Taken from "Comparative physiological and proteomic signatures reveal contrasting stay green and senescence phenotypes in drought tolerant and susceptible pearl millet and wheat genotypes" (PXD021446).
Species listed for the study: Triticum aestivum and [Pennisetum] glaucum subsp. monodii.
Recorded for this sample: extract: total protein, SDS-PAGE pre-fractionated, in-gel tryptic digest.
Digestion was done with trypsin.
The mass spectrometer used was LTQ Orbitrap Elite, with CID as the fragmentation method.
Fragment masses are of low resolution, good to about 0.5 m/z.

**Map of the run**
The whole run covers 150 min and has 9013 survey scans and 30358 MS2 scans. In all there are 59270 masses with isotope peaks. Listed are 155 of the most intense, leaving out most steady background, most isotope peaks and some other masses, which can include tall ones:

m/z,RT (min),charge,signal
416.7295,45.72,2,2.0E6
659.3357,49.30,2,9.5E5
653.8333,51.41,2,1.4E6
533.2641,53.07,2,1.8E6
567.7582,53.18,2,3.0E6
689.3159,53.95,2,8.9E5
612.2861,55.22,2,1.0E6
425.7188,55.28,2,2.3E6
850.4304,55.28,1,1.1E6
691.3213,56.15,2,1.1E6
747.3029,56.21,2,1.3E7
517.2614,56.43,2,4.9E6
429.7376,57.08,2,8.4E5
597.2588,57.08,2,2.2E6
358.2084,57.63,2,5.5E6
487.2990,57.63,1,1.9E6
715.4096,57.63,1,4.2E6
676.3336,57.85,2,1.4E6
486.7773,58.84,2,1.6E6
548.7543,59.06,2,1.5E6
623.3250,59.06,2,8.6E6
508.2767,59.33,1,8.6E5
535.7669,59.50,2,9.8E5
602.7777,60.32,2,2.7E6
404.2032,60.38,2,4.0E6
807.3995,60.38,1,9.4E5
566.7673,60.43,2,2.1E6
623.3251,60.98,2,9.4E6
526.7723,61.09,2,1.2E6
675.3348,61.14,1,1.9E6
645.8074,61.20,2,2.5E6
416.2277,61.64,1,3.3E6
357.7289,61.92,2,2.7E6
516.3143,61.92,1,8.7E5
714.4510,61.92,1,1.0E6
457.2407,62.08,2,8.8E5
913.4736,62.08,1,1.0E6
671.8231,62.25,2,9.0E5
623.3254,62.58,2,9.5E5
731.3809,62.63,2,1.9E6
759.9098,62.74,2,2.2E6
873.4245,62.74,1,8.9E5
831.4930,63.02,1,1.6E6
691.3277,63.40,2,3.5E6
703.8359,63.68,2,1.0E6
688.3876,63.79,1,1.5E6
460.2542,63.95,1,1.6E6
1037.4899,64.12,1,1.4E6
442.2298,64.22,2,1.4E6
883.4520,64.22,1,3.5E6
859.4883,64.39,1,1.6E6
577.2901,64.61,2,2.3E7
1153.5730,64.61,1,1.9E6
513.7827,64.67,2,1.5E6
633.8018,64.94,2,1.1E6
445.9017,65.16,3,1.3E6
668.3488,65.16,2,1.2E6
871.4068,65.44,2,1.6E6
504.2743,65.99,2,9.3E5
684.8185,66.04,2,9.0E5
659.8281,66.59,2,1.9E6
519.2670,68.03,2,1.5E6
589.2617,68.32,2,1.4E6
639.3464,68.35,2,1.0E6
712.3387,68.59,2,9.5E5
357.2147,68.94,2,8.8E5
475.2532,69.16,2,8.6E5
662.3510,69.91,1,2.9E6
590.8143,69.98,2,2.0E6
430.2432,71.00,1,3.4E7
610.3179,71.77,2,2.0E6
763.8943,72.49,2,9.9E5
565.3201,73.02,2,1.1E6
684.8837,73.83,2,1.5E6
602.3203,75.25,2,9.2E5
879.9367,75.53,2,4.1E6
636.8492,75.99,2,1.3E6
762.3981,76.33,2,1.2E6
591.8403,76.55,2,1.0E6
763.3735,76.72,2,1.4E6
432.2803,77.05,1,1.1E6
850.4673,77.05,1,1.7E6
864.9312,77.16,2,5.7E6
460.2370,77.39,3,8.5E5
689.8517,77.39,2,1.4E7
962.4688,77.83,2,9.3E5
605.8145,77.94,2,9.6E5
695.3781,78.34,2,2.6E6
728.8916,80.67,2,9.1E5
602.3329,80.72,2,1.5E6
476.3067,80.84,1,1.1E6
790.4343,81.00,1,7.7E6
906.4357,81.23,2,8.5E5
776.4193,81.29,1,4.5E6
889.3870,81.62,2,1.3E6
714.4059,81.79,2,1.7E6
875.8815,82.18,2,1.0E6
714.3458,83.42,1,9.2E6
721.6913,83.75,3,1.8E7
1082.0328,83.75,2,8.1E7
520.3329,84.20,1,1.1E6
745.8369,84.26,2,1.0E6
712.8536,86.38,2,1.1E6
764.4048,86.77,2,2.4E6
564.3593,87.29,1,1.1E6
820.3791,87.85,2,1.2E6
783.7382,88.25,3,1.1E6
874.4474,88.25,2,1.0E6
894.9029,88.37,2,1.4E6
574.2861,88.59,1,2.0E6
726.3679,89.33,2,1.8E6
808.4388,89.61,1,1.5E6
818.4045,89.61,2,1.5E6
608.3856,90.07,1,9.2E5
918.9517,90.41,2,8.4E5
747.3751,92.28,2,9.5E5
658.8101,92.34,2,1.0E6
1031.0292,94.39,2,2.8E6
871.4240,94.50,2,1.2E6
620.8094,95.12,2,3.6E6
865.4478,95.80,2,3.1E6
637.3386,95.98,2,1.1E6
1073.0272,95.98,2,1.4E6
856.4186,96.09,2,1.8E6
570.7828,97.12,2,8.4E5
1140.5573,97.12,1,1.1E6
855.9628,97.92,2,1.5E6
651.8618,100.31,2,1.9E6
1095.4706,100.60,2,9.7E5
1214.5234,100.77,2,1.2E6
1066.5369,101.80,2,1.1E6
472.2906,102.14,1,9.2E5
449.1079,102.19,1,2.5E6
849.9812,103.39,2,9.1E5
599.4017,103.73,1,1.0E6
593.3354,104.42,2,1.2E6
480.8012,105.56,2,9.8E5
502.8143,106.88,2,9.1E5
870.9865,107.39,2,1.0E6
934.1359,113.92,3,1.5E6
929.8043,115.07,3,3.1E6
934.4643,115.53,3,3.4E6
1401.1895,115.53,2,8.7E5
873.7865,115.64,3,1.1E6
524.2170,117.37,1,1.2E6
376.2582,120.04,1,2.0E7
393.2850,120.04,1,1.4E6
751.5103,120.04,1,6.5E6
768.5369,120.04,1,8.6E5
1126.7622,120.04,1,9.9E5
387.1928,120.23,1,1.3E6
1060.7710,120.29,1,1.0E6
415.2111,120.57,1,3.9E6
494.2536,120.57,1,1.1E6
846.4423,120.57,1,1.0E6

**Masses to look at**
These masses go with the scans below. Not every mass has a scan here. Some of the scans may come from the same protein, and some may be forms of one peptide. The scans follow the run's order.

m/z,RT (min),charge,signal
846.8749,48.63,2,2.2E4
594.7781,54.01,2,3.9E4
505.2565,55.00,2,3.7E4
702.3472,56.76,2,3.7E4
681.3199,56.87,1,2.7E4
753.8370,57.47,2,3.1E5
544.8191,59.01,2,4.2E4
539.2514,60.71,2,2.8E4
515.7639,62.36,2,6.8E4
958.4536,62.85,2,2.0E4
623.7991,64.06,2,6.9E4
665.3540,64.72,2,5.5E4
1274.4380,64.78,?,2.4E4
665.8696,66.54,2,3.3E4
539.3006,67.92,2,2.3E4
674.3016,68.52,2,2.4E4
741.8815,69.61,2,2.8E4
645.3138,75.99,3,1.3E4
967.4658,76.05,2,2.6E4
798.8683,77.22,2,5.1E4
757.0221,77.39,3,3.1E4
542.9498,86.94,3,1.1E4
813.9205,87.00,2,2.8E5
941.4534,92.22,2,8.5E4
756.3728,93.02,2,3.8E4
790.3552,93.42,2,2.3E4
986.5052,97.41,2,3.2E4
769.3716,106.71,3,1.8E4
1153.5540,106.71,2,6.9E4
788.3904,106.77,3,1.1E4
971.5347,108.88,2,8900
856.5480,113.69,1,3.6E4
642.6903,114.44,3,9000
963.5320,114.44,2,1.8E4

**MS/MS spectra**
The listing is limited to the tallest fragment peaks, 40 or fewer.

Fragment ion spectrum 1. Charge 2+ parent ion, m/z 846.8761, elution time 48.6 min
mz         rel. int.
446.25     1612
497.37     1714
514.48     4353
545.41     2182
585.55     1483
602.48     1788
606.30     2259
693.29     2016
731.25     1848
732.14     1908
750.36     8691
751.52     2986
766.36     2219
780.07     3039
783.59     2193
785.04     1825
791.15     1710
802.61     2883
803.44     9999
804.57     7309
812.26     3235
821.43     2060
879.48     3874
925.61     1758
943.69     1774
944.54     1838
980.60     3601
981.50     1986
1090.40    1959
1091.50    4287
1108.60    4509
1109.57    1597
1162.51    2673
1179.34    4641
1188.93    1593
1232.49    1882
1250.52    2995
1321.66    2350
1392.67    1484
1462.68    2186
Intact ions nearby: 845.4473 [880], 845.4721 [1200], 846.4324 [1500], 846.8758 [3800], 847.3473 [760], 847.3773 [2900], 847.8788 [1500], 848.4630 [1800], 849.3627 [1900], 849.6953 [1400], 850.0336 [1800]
Sequence: NVSAAAAQTEGSGDDGSR
Confidence: 0.99
Competing matches: nothing close
Fragment ions: 497.37 is b6-NH3; 514.48 is b6; 585.55 is b7; 606.30 is y6; 693.29 is y7; 750.36 is y8; 751.52 is y8 iso1; 879.48 is y9; 925.61 is b10-H2O; 943.69 is b10; 980.60 is y10; 981.50 is y10 iso1; 1108.60 is y11; 1109.57 is y11 iso1; 1162.51 is y12-NH3; 1179.34 is y12; 1232.49 is y13-H2O; 1250.52 is y13; 1321.66 is y14; 1392.67 is y15; 1462.68 is y16-NH3

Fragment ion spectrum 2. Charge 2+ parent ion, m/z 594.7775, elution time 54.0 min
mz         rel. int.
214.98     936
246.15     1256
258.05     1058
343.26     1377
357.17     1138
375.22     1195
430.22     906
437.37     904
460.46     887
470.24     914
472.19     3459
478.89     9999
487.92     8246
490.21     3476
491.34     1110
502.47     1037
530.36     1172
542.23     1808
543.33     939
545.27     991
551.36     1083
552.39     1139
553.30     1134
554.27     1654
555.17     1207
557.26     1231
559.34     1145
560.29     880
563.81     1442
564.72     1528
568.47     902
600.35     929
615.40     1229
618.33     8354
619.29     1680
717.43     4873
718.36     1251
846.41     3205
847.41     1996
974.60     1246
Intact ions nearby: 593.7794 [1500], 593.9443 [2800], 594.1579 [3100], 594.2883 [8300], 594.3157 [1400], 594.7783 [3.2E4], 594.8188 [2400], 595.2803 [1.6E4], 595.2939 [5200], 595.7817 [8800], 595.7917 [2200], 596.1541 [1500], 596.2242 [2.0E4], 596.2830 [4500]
Sequence: DVQEVQDEAR
Confidence: 0.99
Competing matches: nothing close
Fragment ions: 214.98 is b2; 246.15 is y2; 343.26 is b3; 357.17 is y3-H2O; 375.22 is y3; 472.19 is b4; 478.89 is y8-H2O(2+); 487.92 is y8(2+); 490.21 is y4; 491.34 is y4 iso1; 554.27 is b5-NH3; 618.33 is y5; 619.29 is y5 iso1; 717.43 is y6; 718.36 is y6 iso1; 846.41 is y7; 847.41 is y7 iso1; 974.60 is y8

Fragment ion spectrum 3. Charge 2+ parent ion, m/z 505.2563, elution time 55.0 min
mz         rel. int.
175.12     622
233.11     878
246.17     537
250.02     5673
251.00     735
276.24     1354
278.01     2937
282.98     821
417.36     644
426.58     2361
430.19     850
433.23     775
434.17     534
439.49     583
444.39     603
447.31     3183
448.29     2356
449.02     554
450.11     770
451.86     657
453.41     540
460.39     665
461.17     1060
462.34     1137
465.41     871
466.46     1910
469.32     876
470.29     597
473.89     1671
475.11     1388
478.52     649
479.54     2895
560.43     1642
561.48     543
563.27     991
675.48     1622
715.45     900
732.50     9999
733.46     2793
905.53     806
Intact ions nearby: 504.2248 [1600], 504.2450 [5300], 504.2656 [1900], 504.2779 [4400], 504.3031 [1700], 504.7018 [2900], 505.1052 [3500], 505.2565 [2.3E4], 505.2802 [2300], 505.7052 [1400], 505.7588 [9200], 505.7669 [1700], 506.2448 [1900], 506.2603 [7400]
Sequence: GGYGEVSKGR
Confidence: 0.85
Competing matches: nothing close
Fragment ions: 175.12 is y1; 250.02 is a3; 278.01 is b3; 430.19 is y4-NH3; 447.31 is y4; 563.27 is b6; 675.48 is y6; 715.45 is y7-NH3; 732.50 is y7; 733.46 is y7 iso1

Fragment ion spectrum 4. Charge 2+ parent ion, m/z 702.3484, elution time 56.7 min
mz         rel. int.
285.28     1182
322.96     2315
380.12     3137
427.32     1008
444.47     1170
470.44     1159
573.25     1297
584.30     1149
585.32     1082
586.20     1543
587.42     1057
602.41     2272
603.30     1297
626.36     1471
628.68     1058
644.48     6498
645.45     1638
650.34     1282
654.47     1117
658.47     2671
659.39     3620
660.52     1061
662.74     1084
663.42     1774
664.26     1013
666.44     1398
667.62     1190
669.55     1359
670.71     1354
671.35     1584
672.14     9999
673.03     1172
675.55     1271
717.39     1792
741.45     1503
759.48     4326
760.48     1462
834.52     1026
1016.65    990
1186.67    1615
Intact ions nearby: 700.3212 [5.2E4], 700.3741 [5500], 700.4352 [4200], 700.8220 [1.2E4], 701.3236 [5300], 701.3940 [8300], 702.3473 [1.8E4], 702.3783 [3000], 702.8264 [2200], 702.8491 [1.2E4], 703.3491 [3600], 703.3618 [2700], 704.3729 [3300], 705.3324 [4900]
Sequence: not identified

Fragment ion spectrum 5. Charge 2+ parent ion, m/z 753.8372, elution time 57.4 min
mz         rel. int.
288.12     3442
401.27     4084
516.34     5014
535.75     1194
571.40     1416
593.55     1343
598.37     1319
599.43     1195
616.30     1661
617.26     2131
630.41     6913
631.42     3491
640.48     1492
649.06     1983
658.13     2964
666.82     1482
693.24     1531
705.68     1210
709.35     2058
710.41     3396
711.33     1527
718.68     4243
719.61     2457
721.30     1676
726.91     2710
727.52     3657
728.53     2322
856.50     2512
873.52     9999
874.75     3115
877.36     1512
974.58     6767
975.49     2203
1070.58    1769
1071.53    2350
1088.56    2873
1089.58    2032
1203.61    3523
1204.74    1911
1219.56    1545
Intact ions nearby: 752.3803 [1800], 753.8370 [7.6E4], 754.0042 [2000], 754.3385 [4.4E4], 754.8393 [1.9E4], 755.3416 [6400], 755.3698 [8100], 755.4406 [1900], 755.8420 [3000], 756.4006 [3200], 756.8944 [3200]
Sequence: SSEDNTQDNDIIR
Confidence: 0.99
Competing matches: nothing close
Fragment ions: 288.12 is y2; 401.27 is y3; 516.34 is y4; 535.75 is y9-H2O(2+); 616.30 is b6-H2O; 617.26 is b6-NH3; 630.41 is y5; 631.42 is y5 iso1; 666.82 is y11(2+); 710.41 is y12(2+); 856.50 is y7-NH3; 873.52 is y7; 877.36 is b8; 974.58 is y8; 975.49 is y8 iso1; 1070.58 is y9-H2O; 1071.53 is y9-NH3; 1088.56 is y9; 1089.58 is y9 iso1; 1203.61 is y10; 1204.74 is y10 iso1; 1219.56 is b11

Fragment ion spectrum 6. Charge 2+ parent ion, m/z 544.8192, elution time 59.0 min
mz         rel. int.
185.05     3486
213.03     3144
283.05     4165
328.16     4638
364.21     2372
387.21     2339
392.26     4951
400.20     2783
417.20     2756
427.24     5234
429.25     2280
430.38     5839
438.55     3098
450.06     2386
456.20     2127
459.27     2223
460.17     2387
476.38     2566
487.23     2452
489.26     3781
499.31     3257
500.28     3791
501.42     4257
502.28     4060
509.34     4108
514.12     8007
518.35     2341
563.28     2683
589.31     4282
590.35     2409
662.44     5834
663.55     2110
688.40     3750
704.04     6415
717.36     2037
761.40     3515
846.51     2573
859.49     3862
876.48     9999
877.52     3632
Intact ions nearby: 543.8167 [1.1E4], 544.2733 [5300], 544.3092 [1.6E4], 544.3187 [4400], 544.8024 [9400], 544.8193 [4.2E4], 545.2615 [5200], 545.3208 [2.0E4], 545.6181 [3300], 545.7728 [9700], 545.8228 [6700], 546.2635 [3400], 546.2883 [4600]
Sequence: LVDVVK[+43.0058]GSTK
Confidence: 0.80
Competing matches: LVDVVKGSTK[+43.0058] 0.05
Same sequence; the site is what is uncertain.
Fragment ions (best match): 185.05 is a2; 213.03 is b2; 328.16 is b3; 392.26 is y4; 427.24 is b4; 563.28 is y5; 662.44 is y6; 663.55 is y6 iso1; 761.40 is y7; 876.48 is y8; 877.52 is y8 iso1

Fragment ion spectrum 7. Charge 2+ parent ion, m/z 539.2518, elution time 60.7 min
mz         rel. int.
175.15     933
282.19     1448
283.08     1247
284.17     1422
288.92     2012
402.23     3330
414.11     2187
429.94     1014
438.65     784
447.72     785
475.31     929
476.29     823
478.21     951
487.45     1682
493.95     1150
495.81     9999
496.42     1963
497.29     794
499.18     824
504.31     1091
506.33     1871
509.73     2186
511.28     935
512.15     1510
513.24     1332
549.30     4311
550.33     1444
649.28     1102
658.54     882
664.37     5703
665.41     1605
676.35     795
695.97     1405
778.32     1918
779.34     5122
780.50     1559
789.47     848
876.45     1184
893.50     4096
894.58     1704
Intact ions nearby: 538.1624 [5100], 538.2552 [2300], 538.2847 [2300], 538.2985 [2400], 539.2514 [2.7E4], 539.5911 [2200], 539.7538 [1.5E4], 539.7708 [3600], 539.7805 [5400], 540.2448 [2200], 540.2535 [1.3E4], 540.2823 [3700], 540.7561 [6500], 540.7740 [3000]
Sequence: SPNDDFINR
Confidence: 0.98
Competing matches: nothing close
Fragment ions: 175.15 is y1; 282.19 is b3-NH3; 402.23 is y3; 414.11 is b4; 495.81 is y8(2+); 512.15 is b5-NH3; 549.30 is y4; 550.33 is y4 iso1; 664.37 is y5; 665.41 is y5 iso1; 676.35 is b6; 779.34 is y6; 780.50 is y6 iso1; 789.47 is b7; 893.50 is y7; 894.58 is y7 iso1

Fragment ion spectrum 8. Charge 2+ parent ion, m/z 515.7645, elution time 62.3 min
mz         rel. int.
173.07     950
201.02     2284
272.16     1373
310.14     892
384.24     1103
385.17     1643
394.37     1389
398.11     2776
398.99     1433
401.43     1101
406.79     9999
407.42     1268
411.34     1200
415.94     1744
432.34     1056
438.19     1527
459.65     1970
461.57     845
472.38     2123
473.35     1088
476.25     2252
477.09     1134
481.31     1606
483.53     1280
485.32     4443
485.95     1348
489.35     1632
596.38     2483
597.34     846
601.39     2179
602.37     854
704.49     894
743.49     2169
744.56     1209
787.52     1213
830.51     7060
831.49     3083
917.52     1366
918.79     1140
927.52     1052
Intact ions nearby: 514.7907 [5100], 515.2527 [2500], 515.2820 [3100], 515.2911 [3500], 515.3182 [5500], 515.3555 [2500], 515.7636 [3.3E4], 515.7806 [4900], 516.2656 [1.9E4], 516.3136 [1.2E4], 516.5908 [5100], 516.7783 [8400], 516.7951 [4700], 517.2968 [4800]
Sequence: LSSFDK[+43.0058]YK
Confidence: 0.90
Competing matches: nothing close
Fragment ions: 310.14 is y2; 406.79 is y6-H2O(2+); 415.94 is y6(2+); 481.31 is y3; 596.38 is y4; 597.34 is y4 iso1; 704.49 is b6-NH3; 743.49 is y5; 744.56 is y5 iso1; 830.51 is y6; 831.49 is y6 iso1; 917.52 is y7

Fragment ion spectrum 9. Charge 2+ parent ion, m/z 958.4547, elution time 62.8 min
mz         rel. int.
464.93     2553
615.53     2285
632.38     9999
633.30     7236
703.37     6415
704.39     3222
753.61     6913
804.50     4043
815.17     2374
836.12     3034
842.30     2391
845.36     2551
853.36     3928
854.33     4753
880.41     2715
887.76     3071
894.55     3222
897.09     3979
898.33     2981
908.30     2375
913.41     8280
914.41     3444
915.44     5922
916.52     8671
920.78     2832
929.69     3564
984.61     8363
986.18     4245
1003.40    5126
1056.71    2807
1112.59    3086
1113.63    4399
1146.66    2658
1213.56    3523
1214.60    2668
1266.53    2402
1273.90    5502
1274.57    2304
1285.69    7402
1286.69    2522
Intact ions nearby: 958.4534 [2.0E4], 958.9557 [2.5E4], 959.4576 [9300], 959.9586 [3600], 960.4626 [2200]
Sequence: AAEAQTAQAAAQTAPAAAESS
Confidence: 0.90
Competing matches: nothing close
Fragment ions: 615.53 is a7; 632.38 is y7; 703.37 is y8; 704.39 is y8 iso1; 804.50 is y9; 842.30 is b9; 913.41 is b10; 914.41 is b10 iso1; 984.61 is b11; 1003.40 is y11; 1112.59 is b12; 1213.56 is b13; 1214.60 is b13 iso1; 1266.53 is b14-H2O; 1273.90 is y14

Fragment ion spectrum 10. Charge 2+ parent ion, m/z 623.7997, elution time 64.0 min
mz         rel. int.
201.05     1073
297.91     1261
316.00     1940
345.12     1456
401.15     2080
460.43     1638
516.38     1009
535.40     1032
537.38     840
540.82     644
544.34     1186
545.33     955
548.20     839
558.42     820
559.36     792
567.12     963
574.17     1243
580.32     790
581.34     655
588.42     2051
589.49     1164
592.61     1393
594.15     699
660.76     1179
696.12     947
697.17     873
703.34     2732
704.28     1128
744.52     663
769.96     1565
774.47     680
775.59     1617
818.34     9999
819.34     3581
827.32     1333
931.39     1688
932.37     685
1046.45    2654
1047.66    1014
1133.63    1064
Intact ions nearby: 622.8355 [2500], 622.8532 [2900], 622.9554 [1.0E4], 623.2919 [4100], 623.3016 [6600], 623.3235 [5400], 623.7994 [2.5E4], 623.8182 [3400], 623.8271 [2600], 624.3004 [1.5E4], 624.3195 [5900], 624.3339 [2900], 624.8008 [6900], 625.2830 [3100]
Sequence: LSDIDDQDGLR
Confidence: 0.99
Competing matches: nothing close
Fragment ions: 201.05 is b2; 316.00 is b3; 345.12 is y3; 401.15 is a4; 460.43 is y4; 544.34 is b5; 558.42 is y10-H2O(2+); 588.42 is y5; 703.34 is y6; 704.28 is y6 iso1; 818.34 is y7; 819.34 is y7 iso1; 931.39 is y8; 932.37 is y8 iso1; 1046.45 is y9; 1133.63 is y10

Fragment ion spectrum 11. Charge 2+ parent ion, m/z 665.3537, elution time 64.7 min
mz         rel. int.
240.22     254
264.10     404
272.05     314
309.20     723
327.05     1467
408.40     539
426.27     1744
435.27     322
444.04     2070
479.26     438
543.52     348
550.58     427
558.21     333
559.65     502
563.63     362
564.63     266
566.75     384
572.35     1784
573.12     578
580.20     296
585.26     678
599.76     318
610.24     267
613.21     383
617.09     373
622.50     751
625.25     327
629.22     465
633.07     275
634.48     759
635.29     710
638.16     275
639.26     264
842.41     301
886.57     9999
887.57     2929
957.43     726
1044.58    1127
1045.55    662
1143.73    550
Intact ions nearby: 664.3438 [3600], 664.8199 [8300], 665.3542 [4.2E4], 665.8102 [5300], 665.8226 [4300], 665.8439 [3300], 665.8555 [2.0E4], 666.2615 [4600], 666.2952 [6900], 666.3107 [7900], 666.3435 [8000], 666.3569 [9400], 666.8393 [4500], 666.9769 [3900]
Sequence: SVVSAPETADVVR
Confidence: 0.99
Competing matches: nothing close
Fragment ions: 426.27 is b5-H2O; 444.04 is y8(2+) or b5; 572.35 is y11(2+); 842.41 is b9; 886.57 is y8; 887.57 is y8 iso1; 1044.58 is y10; 1045.55 is y10 iso1; 1143.73 is y11

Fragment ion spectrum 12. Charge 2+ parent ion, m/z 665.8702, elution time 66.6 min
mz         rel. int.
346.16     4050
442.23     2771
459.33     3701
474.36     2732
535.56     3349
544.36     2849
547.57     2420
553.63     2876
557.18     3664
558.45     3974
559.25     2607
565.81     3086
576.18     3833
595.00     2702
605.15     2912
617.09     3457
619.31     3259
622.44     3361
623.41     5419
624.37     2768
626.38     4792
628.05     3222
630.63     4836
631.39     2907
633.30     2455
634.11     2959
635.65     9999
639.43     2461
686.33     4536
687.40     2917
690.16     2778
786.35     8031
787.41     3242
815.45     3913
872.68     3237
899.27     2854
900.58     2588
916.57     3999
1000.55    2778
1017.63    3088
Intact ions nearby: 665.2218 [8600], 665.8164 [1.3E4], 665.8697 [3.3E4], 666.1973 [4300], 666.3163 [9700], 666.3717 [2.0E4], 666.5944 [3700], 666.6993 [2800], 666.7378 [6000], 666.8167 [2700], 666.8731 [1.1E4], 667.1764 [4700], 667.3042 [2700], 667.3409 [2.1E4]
Sequence: AELTTEQVLK[+43.0058]R
Confidence: 0.85
Competing matches: nothing close
Fragment ions: 346.16 is y2; 442.23 is y3-NH3; 459.33 is y3; 558.45 is y4; 565.81 is y9(2+); 630.63 is y10(2+); 686.33 is y5; 815.45 is y6; 916.57 is y7; 1000.55 is y8-NH3; 1017.63 is y8

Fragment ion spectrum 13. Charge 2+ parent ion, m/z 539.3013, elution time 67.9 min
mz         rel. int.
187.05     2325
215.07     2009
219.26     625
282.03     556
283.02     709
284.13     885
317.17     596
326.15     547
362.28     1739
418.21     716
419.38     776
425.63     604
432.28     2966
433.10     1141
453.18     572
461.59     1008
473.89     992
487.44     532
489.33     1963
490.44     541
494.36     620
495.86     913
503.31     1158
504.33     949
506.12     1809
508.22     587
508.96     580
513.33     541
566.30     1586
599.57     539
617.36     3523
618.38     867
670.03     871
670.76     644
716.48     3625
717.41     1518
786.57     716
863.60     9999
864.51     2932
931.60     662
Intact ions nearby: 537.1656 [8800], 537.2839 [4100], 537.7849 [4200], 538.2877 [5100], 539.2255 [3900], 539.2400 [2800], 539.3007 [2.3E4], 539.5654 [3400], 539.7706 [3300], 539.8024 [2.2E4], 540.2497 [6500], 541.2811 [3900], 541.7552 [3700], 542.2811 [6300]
Sequence: TLFVQADGVK
Confidence: 0.99
Competing matches: nothing close
Fragment ions: 187.05 is a2; 215.07 is b2; 362.28 is b3; 418.21 is y4; 432.28 is y8(2+); 489.33 is y5; 490.44 is y5 iso1; 599.57 is y6-H2O; 617.36 is y6; 618.38 is y6 iso1; 716.48 is y7; 717.41 is y7 iso1; 863.60 is y8; 864.51 is y8 iso1; 931.60 is b9

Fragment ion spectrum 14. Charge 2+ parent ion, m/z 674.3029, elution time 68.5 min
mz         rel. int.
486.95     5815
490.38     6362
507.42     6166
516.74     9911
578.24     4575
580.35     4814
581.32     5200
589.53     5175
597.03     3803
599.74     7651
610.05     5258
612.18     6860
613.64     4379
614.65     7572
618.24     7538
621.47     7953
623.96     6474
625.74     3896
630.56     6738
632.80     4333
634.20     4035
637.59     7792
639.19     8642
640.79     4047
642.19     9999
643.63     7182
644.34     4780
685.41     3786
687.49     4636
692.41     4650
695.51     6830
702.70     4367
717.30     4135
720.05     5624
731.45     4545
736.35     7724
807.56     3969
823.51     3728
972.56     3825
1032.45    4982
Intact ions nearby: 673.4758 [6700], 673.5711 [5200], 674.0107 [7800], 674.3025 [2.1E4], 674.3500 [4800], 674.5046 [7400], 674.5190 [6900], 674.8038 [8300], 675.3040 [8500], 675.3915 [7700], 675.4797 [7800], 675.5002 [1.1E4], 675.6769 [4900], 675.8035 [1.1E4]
Sequence: [+42.0106]-SDAPGAAASAMGSGR
Confidence: 0.99
Competing matches: nothing close
Fragment ions: 516.74 is y12(2+); 578.24 is y6; 612.18 is b7; 736.35 is y8; 807.56 is y9; 1032.45 is y12

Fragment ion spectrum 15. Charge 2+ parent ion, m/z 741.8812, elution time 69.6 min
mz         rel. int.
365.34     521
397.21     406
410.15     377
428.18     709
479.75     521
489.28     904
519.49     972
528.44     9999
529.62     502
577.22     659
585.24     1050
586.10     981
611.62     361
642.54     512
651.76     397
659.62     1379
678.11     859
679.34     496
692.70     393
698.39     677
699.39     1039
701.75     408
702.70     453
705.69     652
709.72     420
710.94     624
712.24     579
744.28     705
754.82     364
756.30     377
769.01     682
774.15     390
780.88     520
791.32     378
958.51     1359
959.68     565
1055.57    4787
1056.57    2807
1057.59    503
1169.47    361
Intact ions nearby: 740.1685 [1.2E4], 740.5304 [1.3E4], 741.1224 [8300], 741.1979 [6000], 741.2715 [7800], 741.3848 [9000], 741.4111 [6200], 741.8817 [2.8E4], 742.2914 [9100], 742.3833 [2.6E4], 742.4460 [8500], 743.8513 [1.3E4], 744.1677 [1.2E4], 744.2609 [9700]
Sequence: ELANPPSDGISNLR
Confidence: 0.90
Competing matches: nothing close
Fragment ions: 410.15 is b4-H2O; 428.18 is b4; 479.75 is y9(2+); 489.28 is y4; 519.49 is y10-H2O(2+); 528.44 is y10(2+); 585.24 is y11(2+) or y5-NH3; 958.51 is y9; 959.68 is y9 iso1; 1055.57 is y10; 1056.57 is y10 iso1

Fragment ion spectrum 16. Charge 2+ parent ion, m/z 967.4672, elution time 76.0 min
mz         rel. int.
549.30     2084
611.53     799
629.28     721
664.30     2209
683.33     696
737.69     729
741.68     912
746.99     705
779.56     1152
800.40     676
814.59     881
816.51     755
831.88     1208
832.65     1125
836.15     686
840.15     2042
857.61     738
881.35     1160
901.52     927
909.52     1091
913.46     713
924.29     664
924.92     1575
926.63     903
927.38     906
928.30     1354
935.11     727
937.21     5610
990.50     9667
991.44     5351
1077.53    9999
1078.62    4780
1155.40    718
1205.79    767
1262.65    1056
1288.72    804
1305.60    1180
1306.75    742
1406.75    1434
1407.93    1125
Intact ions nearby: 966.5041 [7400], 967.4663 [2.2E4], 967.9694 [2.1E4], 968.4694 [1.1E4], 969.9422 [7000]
Compared with scan 7, the neutral mass is about 856.43 Da heavier. Recurring here: scan 7's y4, y5 and y6.
Sequence: LDNVETGKSPNDDFINR
Confidence: 0.99
Competing matches: nothing close
Fragment ions: 549.30 is y4; 664.30 is y5; 746.99 is y13(2+); 779.56 is y6; 857.61 is b8; 927.38 is b9-NH3; 990.50 is y8; 991.44 is y8 iso1; 1077.53 is y9; 1078.62 is y9 iso1; 1205.79 is y10; 1262.65 is y11

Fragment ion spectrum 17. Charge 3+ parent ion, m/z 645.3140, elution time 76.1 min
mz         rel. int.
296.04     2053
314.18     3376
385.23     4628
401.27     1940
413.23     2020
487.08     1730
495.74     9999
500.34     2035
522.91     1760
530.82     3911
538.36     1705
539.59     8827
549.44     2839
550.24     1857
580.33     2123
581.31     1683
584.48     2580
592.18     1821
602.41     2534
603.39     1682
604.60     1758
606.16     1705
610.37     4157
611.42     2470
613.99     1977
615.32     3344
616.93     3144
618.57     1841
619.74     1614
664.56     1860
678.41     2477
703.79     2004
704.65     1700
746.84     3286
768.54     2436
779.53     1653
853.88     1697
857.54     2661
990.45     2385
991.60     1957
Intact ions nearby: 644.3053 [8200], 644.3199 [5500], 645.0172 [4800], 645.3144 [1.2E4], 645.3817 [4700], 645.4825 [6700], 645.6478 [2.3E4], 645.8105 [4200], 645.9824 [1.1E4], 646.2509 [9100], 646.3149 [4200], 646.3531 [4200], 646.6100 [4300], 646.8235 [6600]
Compared with scan 7, the neutral mass is about 856.43 Da heavier. The peaks in common include that scan's y4, y5, y6 and y8(2+).
Sequence: LDAVETGK[+43.0058]SPNDDFINR
Confidence: 0.60
Competing matches: LDNVETGKSPNDDFINR 0.20
More than one sequence is compatible with the scan.
Fragment ions (best match): 495.74 is y8(2+); 500.34 is a5; 539.59 is y9(2+); 549.44 is y4; 664.56 is y5; 703.79 is y12(2+); 768.54 is y13(2+); 779.53 is y6; 853.88 is y15(2+); 857.54 is b8; 990.45 is y8

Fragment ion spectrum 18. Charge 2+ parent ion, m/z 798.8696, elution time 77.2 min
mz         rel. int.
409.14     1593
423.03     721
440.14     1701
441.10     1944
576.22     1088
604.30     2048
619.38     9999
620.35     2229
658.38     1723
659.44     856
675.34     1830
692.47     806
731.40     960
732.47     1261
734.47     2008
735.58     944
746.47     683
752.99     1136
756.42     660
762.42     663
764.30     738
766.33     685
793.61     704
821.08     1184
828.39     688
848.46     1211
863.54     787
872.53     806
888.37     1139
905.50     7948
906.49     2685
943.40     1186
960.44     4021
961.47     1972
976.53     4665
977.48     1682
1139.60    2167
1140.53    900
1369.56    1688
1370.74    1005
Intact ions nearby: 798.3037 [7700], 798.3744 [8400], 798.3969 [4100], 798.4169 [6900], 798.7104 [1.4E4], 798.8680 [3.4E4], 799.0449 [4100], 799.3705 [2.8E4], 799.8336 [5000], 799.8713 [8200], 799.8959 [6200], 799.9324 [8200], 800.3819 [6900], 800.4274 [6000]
Sequence: QVDDYAGNDPIFSR
Confidence: 0.99
Competing matches: nothing close
Fragment ions: 409.14 is y3; 440.14 is b4-H2O; 441.10 is b4-NH3; 604.30 is b5-NH3; 619.38 is y5; 620.35 is y5 iso1; 675.34 is b6-NH3; 692.47 is b6; 731.40 is b7-H2O; 734.47 is y6; 735.58 is y6 iso1; 848.46 is y7; 863.54 is b8; 888.37 is y8-NH3; 905.50 is y8; 906.49 is y8 iso1; 960.44 is b9-H2O; 961.47 is b9-H2O iso1; 976.53 is y9; 977.48 is y9 iso1; 1139.60 is y10; 1140.53 is y10 iso1; 1369.56 is y12; 1370.74 is y12 iso1

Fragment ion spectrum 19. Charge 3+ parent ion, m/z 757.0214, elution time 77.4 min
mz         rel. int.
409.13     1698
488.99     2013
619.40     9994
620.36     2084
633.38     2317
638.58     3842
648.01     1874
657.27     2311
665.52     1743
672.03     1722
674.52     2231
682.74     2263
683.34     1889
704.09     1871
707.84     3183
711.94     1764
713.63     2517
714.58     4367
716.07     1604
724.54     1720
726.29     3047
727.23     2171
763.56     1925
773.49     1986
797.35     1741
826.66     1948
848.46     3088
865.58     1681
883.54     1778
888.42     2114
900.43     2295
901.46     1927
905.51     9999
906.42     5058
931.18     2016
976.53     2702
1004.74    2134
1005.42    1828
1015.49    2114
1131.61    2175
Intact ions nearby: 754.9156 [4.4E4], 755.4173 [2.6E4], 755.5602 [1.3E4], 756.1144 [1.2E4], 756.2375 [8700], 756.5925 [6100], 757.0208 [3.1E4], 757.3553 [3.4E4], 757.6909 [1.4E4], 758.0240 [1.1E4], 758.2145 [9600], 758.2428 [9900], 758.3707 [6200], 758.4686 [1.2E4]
Sequence: TAAGNSK[+43.0058]QVDDYAGNDPIFSR
Confidence: 0.25
Competing matches: [+43.0058]-TAAGNSKQVDDYAGNDPIFSR 0.10
Same sequence; the site is what is uncertain.
Fragment ions (best match): 409.13 is y3; 488.99 is y9(2+); 619.40 is y5; 620.36 is y5 iso1; 638.58 is b12-H2O(2+); 657.27 is y17(3+); 682.74 is b13(2+); 848.46 is y7; 865.58 is b17-H2O(2+); 883.54 is b9-NH3; 888.42 is y8-NH3; 900.43 is b9; 905.51 is y8; 906.42 is y8 iso1; 931.18 is b18(2+); 976.53 is y9; 1004.74 is b19(2+) or y18-H2O(2+); 1015.49 is b10

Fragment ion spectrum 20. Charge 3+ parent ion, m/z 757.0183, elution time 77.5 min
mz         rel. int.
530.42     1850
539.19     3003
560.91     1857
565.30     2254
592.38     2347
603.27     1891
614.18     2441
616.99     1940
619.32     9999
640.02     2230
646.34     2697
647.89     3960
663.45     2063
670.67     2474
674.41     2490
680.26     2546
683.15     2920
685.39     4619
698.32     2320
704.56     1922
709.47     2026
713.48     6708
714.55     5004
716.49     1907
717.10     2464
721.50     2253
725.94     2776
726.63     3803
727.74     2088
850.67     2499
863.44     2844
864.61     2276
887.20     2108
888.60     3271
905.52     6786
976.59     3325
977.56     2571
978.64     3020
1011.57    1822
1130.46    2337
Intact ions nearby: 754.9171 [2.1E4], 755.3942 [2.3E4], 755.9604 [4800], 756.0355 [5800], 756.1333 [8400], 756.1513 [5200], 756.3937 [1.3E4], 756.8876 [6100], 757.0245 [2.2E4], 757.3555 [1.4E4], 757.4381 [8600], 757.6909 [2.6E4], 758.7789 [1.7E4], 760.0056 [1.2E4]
Sequence: TAAGNSK[+43.0058]QVDDYAGNDPIFSR
Confidence: 0.25
Competing matches: [+43.0058]-TAAGNSKQVDDYAGNDPIFSR 0.05
Same sequence; the site is what is uncertain.
Fragment ions (best match): 619.32 is y5; 683.15 is b13(2+); 685.39 is y12(2+); 905.52 is y8; 976.59 is y9; 977.56 is y9 iso1; 1130.46 is b11

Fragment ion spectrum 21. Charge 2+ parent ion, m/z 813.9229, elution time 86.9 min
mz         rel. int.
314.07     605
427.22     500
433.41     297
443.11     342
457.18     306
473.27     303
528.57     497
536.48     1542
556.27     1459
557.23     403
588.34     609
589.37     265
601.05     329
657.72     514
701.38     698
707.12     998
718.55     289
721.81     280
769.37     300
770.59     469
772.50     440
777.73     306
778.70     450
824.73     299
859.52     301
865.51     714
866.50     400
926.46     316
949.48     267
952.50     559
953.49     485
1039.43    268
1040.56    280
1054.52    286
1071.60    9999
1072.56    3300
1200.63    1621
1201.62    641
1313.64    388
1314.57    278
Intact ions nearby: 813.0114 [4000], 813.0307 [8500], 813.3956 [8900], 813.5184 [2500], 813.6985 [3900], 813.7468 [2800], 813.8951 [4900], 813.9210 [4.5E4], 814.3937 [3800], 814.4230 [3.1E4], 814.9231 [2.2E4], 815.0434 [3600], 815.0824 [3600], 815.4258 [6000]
Sequence: DVVLEPDSALDAVQR
Confidence: 0.99
Competing matches: nothing close
Fragment ions: 314.07 is b3; 427.22 is b4; 473.27 is y4; 536.48 is y10(2+); 556.27 is b5; 557.23 is b5 iso1; 588.34 is y5; 589.37 is y5 iso1; 701.38 is y6; 707.12 is y13(2+); 772.50 is y7; 859.52 is y8; 926.46 is b9; 1039.43 is b10; 1054.52 is y10-NH3; 1071.60 is y10; 1072.56 is y10 iso1; 1200.63 is y11; 1201.62 is y11 iso1; 1313.64 is y12; 1314.57 is y12 iso1

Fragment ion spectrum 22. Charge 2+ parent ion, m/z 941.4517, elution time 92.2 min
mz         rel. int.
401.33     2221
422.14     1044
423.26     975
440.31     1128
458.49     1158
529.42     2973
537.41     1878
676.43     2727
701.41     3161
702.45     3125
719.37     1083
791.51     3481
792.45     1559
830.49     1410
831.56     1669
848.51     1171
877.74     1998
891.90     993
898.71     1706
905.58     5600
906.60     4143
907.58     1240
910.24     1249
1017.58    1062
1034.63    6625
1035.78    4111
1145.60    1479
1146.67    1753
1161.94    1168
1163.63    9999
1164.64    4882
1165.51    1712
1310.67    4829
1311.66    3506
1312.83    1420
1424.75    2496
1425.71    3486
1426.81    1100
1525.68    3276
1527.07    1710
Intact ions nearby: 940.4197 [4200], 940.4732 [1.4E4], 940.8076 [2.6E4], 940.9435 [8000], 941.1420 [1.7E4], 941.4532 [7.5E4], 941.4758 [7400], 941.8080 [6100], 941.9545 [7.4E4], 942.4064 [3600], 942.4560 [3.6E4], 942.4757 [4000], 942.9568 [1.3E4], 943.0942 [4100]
Sequence: ENITNFEENDFQILR
Confidence: 0.99
Competing matches: nothing close
Fragment ions: 401.33 is y3; 440.31 is b4-H2O; 529.42 is y4; 676.43 is y5; 701.41 is b6-H2O; 719.37 is b6; 791.51 is y6; 792.45 is y6 iso1; 830.49 is b7-H2O; 848.51 is b7; 905.58 is y7; 906.60 is y7 iso1; 1017.58 is y8-NH3; 1034.63 is y8; 1035.78 is y8 iso1; 1145.60 is y9-H2O; 1146.67 is y9-NH3; 1163.63 is y9; 1164.64 is y9 iso1; 1310.67 is y10; 1311.66 is y10 iso1; 1424.75 is y11; 1525.68 is y12

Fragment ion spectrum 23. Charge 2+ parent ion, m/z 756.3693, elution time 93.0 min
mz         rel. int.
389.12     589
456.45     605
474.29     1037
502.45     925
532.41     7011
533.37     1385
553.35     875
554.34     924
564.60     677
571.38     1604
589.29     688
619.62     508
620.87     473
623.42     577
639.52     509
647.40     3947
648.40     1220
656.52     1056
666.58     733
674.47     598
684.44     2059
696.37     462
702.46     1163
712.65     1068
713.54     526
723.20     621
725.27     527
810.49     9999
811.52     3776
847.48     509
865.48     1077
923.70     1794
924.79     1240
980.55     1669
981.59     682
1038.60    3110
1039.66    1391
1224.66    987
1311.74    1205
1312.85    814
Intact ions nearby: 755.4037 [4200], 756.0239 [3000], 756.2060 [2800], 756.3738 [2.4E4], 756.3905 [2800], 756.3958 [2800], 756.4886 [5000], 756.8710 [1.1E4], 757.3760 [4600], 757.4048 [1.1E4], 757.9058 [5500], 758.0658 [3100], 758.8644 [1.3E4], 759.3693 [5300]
Sequence: SLSGEDIYDPFLR
Confidence: 0.99
Competing matches: nothing close
Fragment ions: 456.45 is b5-H2O; 474.29 is b5; 532.41 is y4; 533.37 is y4 iso1; 571.38 is b6-H2O; 589.29 is b6; 647.40 is y5; 648.40 is y5 iso1; 656.52 is y11(2+); 674.47 is a7; 684.44 is b7-H2O; 702.46 is b7; 810.49 is y6; 811.52 is y6 iso1; 847.48 is b8-H2O; 865.48 is b8; 923.70 is y7; 924.79 is y7 iso1; 980.55 is b9; 981.59 is b9 iso1; 1038.60 is y8; 1039.66 is y8 iso1; 1224.66 is y10 or b11; 1311.74 is y11; 1312.85 is y11 iso1

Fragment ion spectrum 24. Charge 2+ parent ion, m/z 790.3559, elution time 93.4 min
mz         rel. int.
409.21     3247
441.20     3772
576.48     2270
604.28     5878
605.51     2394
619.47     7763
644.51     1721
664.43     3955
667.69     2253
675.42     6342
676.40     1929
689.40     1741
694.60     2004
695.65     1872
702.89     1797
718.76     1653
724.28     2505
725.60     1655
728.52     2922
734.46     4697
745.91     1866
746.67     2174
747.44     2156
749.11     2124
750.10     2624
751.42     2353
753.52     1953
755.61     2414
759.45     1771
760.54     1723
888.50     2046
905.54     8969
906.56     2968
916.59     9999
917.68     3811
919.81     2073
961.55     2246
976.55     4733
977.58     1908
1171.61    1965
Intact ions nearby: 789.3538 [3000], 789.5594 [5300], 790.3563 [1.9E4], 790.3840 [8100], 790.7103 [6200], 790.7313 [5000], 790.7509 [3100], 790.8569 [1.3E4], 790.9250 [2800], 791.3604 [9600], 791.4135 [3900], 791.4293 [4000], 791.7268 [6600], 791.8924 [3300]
Against scan 18, this peptide measures about 17.03 Da lighter. Shared peaks include scan 18's y3, y5, y6, y8 and y9. Moved by the same mass: that scan's b6 to 675.42.
Sequence: [-17.0265]-QVDDYAGNDPIFSR
Confidence: 0.90
Competing matches: nothing close
Fragment ions: 409.21 is y3; 441.20 is b4; 604.28 is b5; 619.47 is y5; 675.42 is b6; 676.40 is b6 iso1; 734.46 is y6; 888.50 is y8-NH3; 905.54 is y8; 906.56 is y8 iso1; 961.55 is b9; 976.55 is y9; 977.58 is y9 iso1; 1171.61 is b11

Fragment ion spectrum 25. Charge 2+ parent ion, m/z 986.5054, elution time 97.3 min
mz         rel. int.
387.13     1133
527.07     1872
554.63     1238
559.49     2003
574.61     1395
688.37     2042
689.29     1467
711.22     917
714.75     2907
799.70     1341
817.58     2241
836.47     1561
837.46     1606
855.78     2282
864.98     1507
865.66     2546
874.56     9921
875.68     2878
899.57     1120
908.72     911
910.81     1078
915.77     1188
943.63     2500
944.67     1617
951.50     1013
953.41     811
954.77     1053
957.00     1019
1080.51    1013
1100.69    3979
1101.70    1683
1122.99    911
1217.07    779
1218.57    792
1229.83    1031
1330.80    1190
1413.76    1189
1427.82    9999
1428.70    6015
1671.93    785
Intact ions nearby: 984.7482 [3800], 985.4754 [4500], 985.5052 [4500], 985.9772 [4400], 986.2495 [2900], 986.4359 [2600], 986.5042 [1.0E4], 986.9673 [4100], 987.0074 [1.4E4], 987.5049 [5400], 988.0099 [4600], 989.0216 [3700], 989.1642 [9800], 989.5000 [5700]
Sequence: VGSGPFPTELLGEEGDVLR
Confidence: 0.99
Competing matches: nothing close
Fragment ions: 559.49 is y5; 688.37 is y6; 714.75 is y13(2+); 817.58 is y7; 836.47 is y15(2+); 864.98 is y16(2+); 874.56 is y8; 875.68 is y8 iso1; 899.57 is y17-H2O(2+); 908.72 is y17(2+); 1100.69 is y10; 1101.70 is y10 iso1; 1229.83 is y11; 1330.80 is y12; 1413.76 is b14; 1427.82 is y13; 1428.70 is y13 iso1; 1671.93 is y15

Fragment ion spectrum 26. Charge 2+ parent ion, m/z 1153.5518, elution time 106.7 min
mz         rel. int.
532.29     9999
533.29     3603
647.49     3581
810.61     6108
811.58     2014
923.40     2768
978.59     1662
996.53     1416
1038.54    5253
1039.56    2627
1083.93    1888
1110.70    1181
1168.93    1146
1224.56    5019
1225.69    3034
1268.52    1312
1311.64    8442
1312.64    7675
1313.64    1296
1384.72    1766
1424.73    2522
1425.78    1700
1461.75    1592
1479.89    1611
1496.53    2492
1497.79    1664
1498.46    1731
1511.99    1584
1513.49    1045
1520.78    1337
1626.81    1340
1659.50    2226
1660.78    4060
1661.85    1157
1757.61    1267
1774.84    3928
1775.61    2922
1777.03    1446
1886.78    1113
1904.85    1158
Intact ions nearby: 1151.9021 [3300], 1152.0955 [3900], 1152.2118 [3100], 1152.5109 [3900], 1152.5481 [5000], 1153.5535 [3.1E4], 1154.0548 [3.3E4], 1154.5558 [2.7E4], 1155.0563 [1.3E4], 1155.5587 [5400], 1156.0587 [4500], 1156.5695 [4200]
Relative to scan 23, the neutral mass is about 794.36 Da heavier. The peaks in common include that scan's y4, y5, y6, y7, y8 and y11. Shifted by that mass: that scan's b5 to 1268.52 (b12 here), b9 to 1774.84 (b16 here).
Sequence: AALFYDNSLSGEDIYDPFLR
Confidence: 0.90
Competing matches: nothing close
Fragment ions: 532.29 is y4; 533.29 is y4 iso1; 647.49 is y5; 810.61 is y6; 811.58 is y6 iso1; 923.40 is y7; 978.59 is b9-NH3; 1038.54 is y8; 1039.56 is y8 iso1; 1224.56 is y10; 1225.69 is y10 iso1; 1268.52 is b12; 1311.64 is y11; 1312.64 is y11 iso1; 1424.73 is y12; 1425.78 is y12 iso1; 1774.84 is b16; 1886.78 is y16-NH3

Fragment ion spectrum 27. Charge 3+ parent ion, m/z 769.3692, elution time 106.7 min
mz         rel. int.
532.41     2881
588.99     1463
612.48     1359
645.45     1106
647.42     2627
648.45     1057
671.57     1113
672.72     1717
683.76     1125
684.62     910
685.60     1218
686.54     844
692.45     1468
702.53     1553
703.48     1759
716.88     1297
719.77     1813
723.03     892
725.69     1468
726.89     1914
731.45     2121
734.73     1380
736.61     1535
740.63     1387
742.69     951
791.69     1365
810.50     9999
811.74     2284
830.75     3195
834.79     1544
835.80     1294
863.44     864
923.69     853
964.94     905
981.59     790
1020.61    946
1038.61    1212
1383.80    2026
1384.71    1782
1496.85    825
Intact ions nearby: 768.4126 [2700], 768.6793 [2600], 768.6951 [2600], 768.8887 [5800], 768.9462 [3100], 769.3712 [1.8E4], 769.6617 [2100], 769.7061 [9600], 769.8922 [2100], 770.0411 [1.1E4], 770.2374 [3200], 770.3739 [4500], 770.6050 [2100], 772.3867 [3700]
The same neutral mass as scan 26, at another charge and at about the same time. The peaks in common include scan 26's y4, y5, y6, y7 and y8.
Sequence: AALFYDNSLSGEDIYDPFLR
Confidence: 0.90
Competing matches: nothing close
Fragment ions: 532.41 is y4; 647.42 is y5; 648.45 is y5 iso1; 692.45 is b13(2+); 810.50 is y6; 830.75 is b15(2+); 923.69 is y7; 1020.61 is y8-H2O; 1038.61 is y8; 1383.80 is b13; 1384.71 is b13 iso1; 1496.85 is b14

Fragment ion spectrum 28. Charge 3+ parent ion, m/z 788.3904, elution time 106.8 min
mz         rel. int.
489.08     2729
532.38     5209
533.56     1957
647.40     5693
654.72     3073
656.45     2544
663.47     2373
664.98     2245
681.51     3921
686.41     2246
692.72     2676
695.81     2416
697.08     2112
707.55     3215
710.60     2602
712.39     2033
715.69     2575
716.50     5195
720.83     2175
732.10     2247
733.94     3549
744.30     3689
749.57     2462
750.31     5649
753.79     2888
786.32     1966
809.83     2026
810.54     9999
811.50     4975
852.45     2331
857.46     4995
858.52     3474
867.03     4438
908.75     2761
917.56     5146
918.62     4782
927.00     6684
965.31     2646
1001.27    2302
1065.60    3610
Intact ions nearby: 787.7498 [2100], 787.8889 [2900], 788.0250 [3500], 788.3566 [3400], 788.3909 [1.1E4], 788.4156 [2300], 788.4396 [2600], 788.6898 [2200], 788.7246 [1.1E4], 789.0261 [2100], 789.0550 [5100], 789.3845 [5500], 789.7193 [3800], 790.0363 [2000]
Compared with scan 23, the neutral mass is about 851.43 Da heavier. The peaks in common include that scan's y4, y5, y6 and y11(2+).
Sequence: AALFYDK[+43.0058]SLSGEDIYDPFLR
Confidence: 0.75
Competing matches: [+43.0058]-AALFYDKSLSGEDIYDPFLR 0.05
Same sequence; the site is what is uncertain.
Fragment ions (best match): 532.38 is y4; 533.56 is y4 iso1; 647.40 is y5; 654.72 is y16(3+) or b12-H2O(2+); 656.45 is y11(2+); 663.47 is b12(2+) or b6-H2O; 681.51 is b6; 720.83 is b13(2+); 810.54 is y6; 811.50 is y6 iso1; 852.45 is b7; 965.31 is b17(2+)

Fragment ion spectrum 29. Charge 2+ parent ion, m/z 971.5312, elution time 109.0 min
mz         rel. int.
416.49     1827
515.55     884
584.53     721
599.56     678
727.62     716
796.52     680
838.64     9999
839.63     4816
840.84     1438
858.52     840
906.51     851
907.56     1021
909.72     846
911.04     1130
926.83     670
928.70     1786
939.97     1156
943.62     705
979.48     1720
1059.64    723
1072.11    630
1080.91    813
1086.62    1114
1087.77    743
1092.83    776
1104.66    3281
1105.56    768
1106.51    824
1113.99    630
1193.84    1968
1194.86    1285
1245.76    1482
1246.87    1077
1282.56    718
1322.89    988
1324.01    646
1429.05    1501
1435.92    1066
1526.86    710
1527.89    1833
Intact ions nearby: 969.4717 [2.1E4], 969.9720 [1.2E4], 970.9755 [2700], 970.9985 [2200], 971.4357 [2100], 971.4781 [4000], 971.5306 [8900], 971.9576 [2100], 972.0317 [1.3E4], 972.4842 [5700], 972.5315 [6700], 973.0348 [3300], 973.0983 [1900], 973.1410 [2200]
Sequence: DM[+15.9949]LMLENQLPLLVLQR
Confidence: 0.55
Competing matches: DMLM[+15.9949]LENQLPLLVLQR 0.35
Same sequence; the site is what is uncertain.
Fragment ions (best match): 416.49 is y3; 515.55 is y4; 838.64 is y7; 839.63 is y7 iso1; 1086.62 is b9-H2O; 1087.77 is b9-H2O iso1; 1104.66 is b9; 1105.56 is b9 iso1; 1193.84 is y10; 1194.86 is y10 iso1; 1322.89 is y11; 1324.01 is y11 iso1; 1435.92 is y12; 1526.86 is b13

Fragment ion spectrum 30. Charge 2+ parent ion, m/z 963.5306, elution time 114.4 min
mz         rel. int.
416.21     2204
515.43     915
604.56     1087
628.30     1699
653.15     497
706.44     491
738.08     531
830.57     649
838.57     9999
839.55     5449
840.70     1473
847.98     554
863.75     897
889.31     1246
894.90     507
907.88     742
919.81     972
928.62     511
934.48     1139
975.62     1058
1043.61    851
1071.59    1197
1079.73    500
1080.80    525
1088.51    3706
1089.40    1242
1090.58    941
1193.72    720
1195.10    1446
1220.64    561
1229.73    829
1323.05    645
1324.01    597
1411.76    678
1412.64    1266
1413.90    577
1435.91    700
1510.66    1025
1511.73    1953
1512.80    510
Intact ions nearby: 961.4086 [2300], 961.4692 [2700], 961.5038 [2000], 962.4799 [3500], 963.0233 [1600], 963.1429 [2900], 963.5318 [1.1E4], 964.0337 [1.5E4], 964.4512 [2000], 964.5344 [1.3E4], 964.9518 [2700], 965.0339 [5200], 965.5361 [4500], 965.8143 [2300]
Sequence: DMLMLENQLPLLVLQR
Confidence: 0.99
Competing matches: nothing close
Fragment ions: 416.21 is y3; 515.43 is y4; 604.56 is b5; 628.30 is y5; 653.15 is y11-H2O(2+); 830.57 is b7-NH3; 838.57 is y7; 839.55 is y7 iso1; 934.48 is y8-NH3; 975.62 is b8; 1071.59 is b9-NH3; 1079.73 is y9; 1088.51 is b9; 1089.40 is b9 iso1; 1193.72 is y10; 1411.76 is b12; 1435.91 is y12; 1510.66 is b13

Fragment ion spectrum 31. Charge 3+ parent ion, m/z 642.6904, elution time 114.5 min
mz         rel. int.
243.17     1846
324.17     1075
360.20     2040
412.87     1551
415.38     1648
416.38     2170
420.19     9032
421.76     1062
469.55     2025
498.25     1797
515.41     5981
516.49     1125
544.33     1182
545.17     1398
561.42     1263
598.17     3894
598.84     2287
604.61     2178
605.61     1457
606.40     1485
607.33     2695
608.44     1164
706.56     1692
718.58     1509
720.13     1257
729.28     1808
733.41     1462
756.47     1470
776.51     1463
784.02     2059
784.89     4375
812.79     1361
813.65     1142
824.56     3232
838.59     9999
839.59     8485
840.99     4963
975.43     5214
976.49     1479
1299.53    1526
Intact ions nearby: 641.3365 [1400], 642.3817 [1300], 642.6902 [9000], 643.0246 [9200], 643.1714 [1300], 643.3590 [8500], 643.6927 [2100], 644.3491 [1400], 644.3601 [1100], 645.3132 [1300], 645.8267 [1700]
The same neutral mass as scan 30, at another charge and at about the same time. Shared peaks include that scan's b8, y3, y4 and y7.
Sequence: DMLMLENQLPLLVLQR
Confidence: 0.99
Competing matches: nothing close
Fragment ions: 360.20 is b3; 416.38 is y3; 420.19 is y7(2+); 515.41 is y4; 516.49 is y4 iso1; 545.17 is b9(2+); 706.56 is b12(2+); 718.58 is y12(2+); 733.41 is b6; 784.02 is y13(2+); 812.79 is b14(2+); 838.59 is y7; 840.99 is y14(2+); 975.43 is b8; 976.49 is b8 iso1

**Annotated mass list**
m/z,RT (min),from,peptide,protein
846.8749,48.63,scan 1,NVSAAAAQTEGSGDDGSR,Spermidine synthase (W6EK38)
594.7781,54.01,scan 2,DVQEVQDEAR,Trehalose 6-phosphate phosphatase (A0A9R1LMJ9)
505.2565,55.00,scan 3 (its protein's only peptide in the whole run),GGYGEVSKGR,Protein kinase domain-containing protein (A0A2K4NT28) (rests on one peptide)
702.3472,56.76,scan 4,unknown,-
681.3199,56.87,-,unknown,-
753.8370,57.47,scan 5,SSEDNTQDNDIIR,Uncharacterized protein (A0A9R1DDZ9)
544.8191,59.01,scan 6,LVDVVK[+43.0058]GSTK (site uncertain),V-type proton ATPase subunit H (A0A9R1ESX1)
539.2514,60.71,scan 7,SPNDDFINR,Uncharacterized protein (A0A9R1DDZ9)
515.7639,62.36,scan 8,LSSFDK[+43.0058]YK,V-type proton ATPase subunit H (A0A9R1ESX1)
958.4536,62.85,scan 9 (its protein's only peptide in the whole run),AAEAQTAQAAAQTAPAAAESS,LIM zinc-binding domain-containing protein (A0A9R1G751) (rests on one peptide)
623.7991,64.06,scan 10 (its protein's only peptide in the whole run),LSDIDDQDGLR,Benzyl alcohol O-benzoyltransferase (A0A9R1DCB6) (rests on one peptide)
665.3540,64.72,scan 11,SVVSAPETADVVR,Trehalose 6-phosphate phosphatase (A0A9R1LMJ9)
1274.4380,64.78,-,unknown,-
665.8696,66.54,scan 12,AELTTEQVLK[+43.0058]R,V-type proton ATPase subunit H (A0A9R1ESX1)
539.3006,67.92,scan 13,TLFVQADGVK,V-type proton ATPase subunit H (A0A9R1ESX1)
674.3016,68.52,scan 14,[+42.0106]-SDAPGAAASAMGSGR,Mitotic checkpoint protein BUB3 (A0A9R1G7P0)
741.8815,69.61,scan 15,ELANPPSDGISNLR,Mitotic checkpoint protein BUB3 (A0A9R1G7P0)
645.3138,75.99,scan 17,LDAVETGK[+43.0058]SPNDDFINR (uncertain),"Uncharacterized protein (A0A9R1DDZ9), if the peptide is right"
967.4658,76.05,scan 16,LDNVETGKSPNDDFINR,a variant or close relative of Uncharacterized protein (A0A9R1DDZ9)
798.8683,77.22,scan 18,QVDDYAGNDPIFSR,Uncharacterized protein (A0A9R1DDZ9)
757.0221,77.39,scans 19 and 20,TAAGNSK[+43.0058]QVDDYAGNDPIFSR (only a guess),"Uncharacterized protein (A0A9R1DDZ9), if the peptide is right"
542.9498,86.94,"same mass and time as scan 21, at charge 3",DVVLEPDSALDAVQR,Uncharacterized protein (A0A9R1DDZ9)
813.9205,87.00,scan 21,DVVLEPDSALDAVQR,Uncharacterized protein (A0A9R1DDZ9)
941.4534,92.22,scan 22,ENITNFEENDFQILR,V-type proton ATPase subunit H (A0A9R1ESX1)
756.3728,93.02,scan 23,SLSGEDIYDPFLR,V-type proton ATPase subunit H (A0A9R1ESX1)
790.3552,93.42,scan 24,[-17.0265]-QVDDYAGNDPIFSR,Uncharacterized protein (A0A9R1DDZ9)
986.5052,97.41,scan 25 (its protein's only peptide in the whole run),VGSGPFPTELLGEEGDVLR,"Adenylosuccinate synthetase, chloroplastic (O24396) (rests on one peptide)"
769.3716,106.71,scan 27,AALFYDNSLSGEDIYDPFLR,V-type proton ATPase subunit H (A0A9R1ESX1)
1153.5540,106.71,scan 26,AALFYDNSLSGEDIYDPFLR,V-type proton ATPase subunit H (A0A9R1ESX1)
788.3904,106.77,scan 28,AALFYDK[+43.0058]SLSGEDIYDPFLR (site uncertain),a variant or close relative of V-type proton ATPase subunit H (A0A9R1ESX1)
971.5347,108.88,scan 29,DM[+15.9949]LMLENQLPLLVLQR (site uncertain),Uncharacterized protein (A0A9R1DDZ9)
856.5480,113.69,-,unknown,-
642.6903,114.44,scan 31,DMLMLENQLPLLVLQR,Uncharacterized protein (A0A9R1DDZ9)
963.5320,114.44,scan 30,DMLMLENQLPLLVLQR,Uncharacterized protein (A0A9R1DDZ9)

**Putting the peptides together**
- Scans 2 and 11: 2 peptides of Trehalose 6-phosphate phosphatase (CFC21_094170, A0A9R1LMJ9, Triticum aestivum). These scans cover residues 304-316 and 376-385 of its 848 residues.
- Scans 5, 7, 16, 18, 21, 24, 29, 30 and 31: 6 peptides of Uncharacterized protein (CFC21_007371, A0A9R1DDZ9, Triticum aestivum) or of its close relatives. Scans 17, 19 and 20 may belong here too.
- Scans 6, 8, 12, 13, 22, 23, 26, 27 and 28: 8 peptides of V-type proton ATPase subunit H (CAMPLR22A2D_LOCUS2020, A0A9R1ESX1, Triticum aestivum) or of its close relatives.
- Scans 14 and 15: 2 peptides of Mitotic checkpoint protein BUB3 (CFC21_051374, A0A9R1G7P0, Triticum aestivum). These scans cover residues 2-30 of its 345 residues.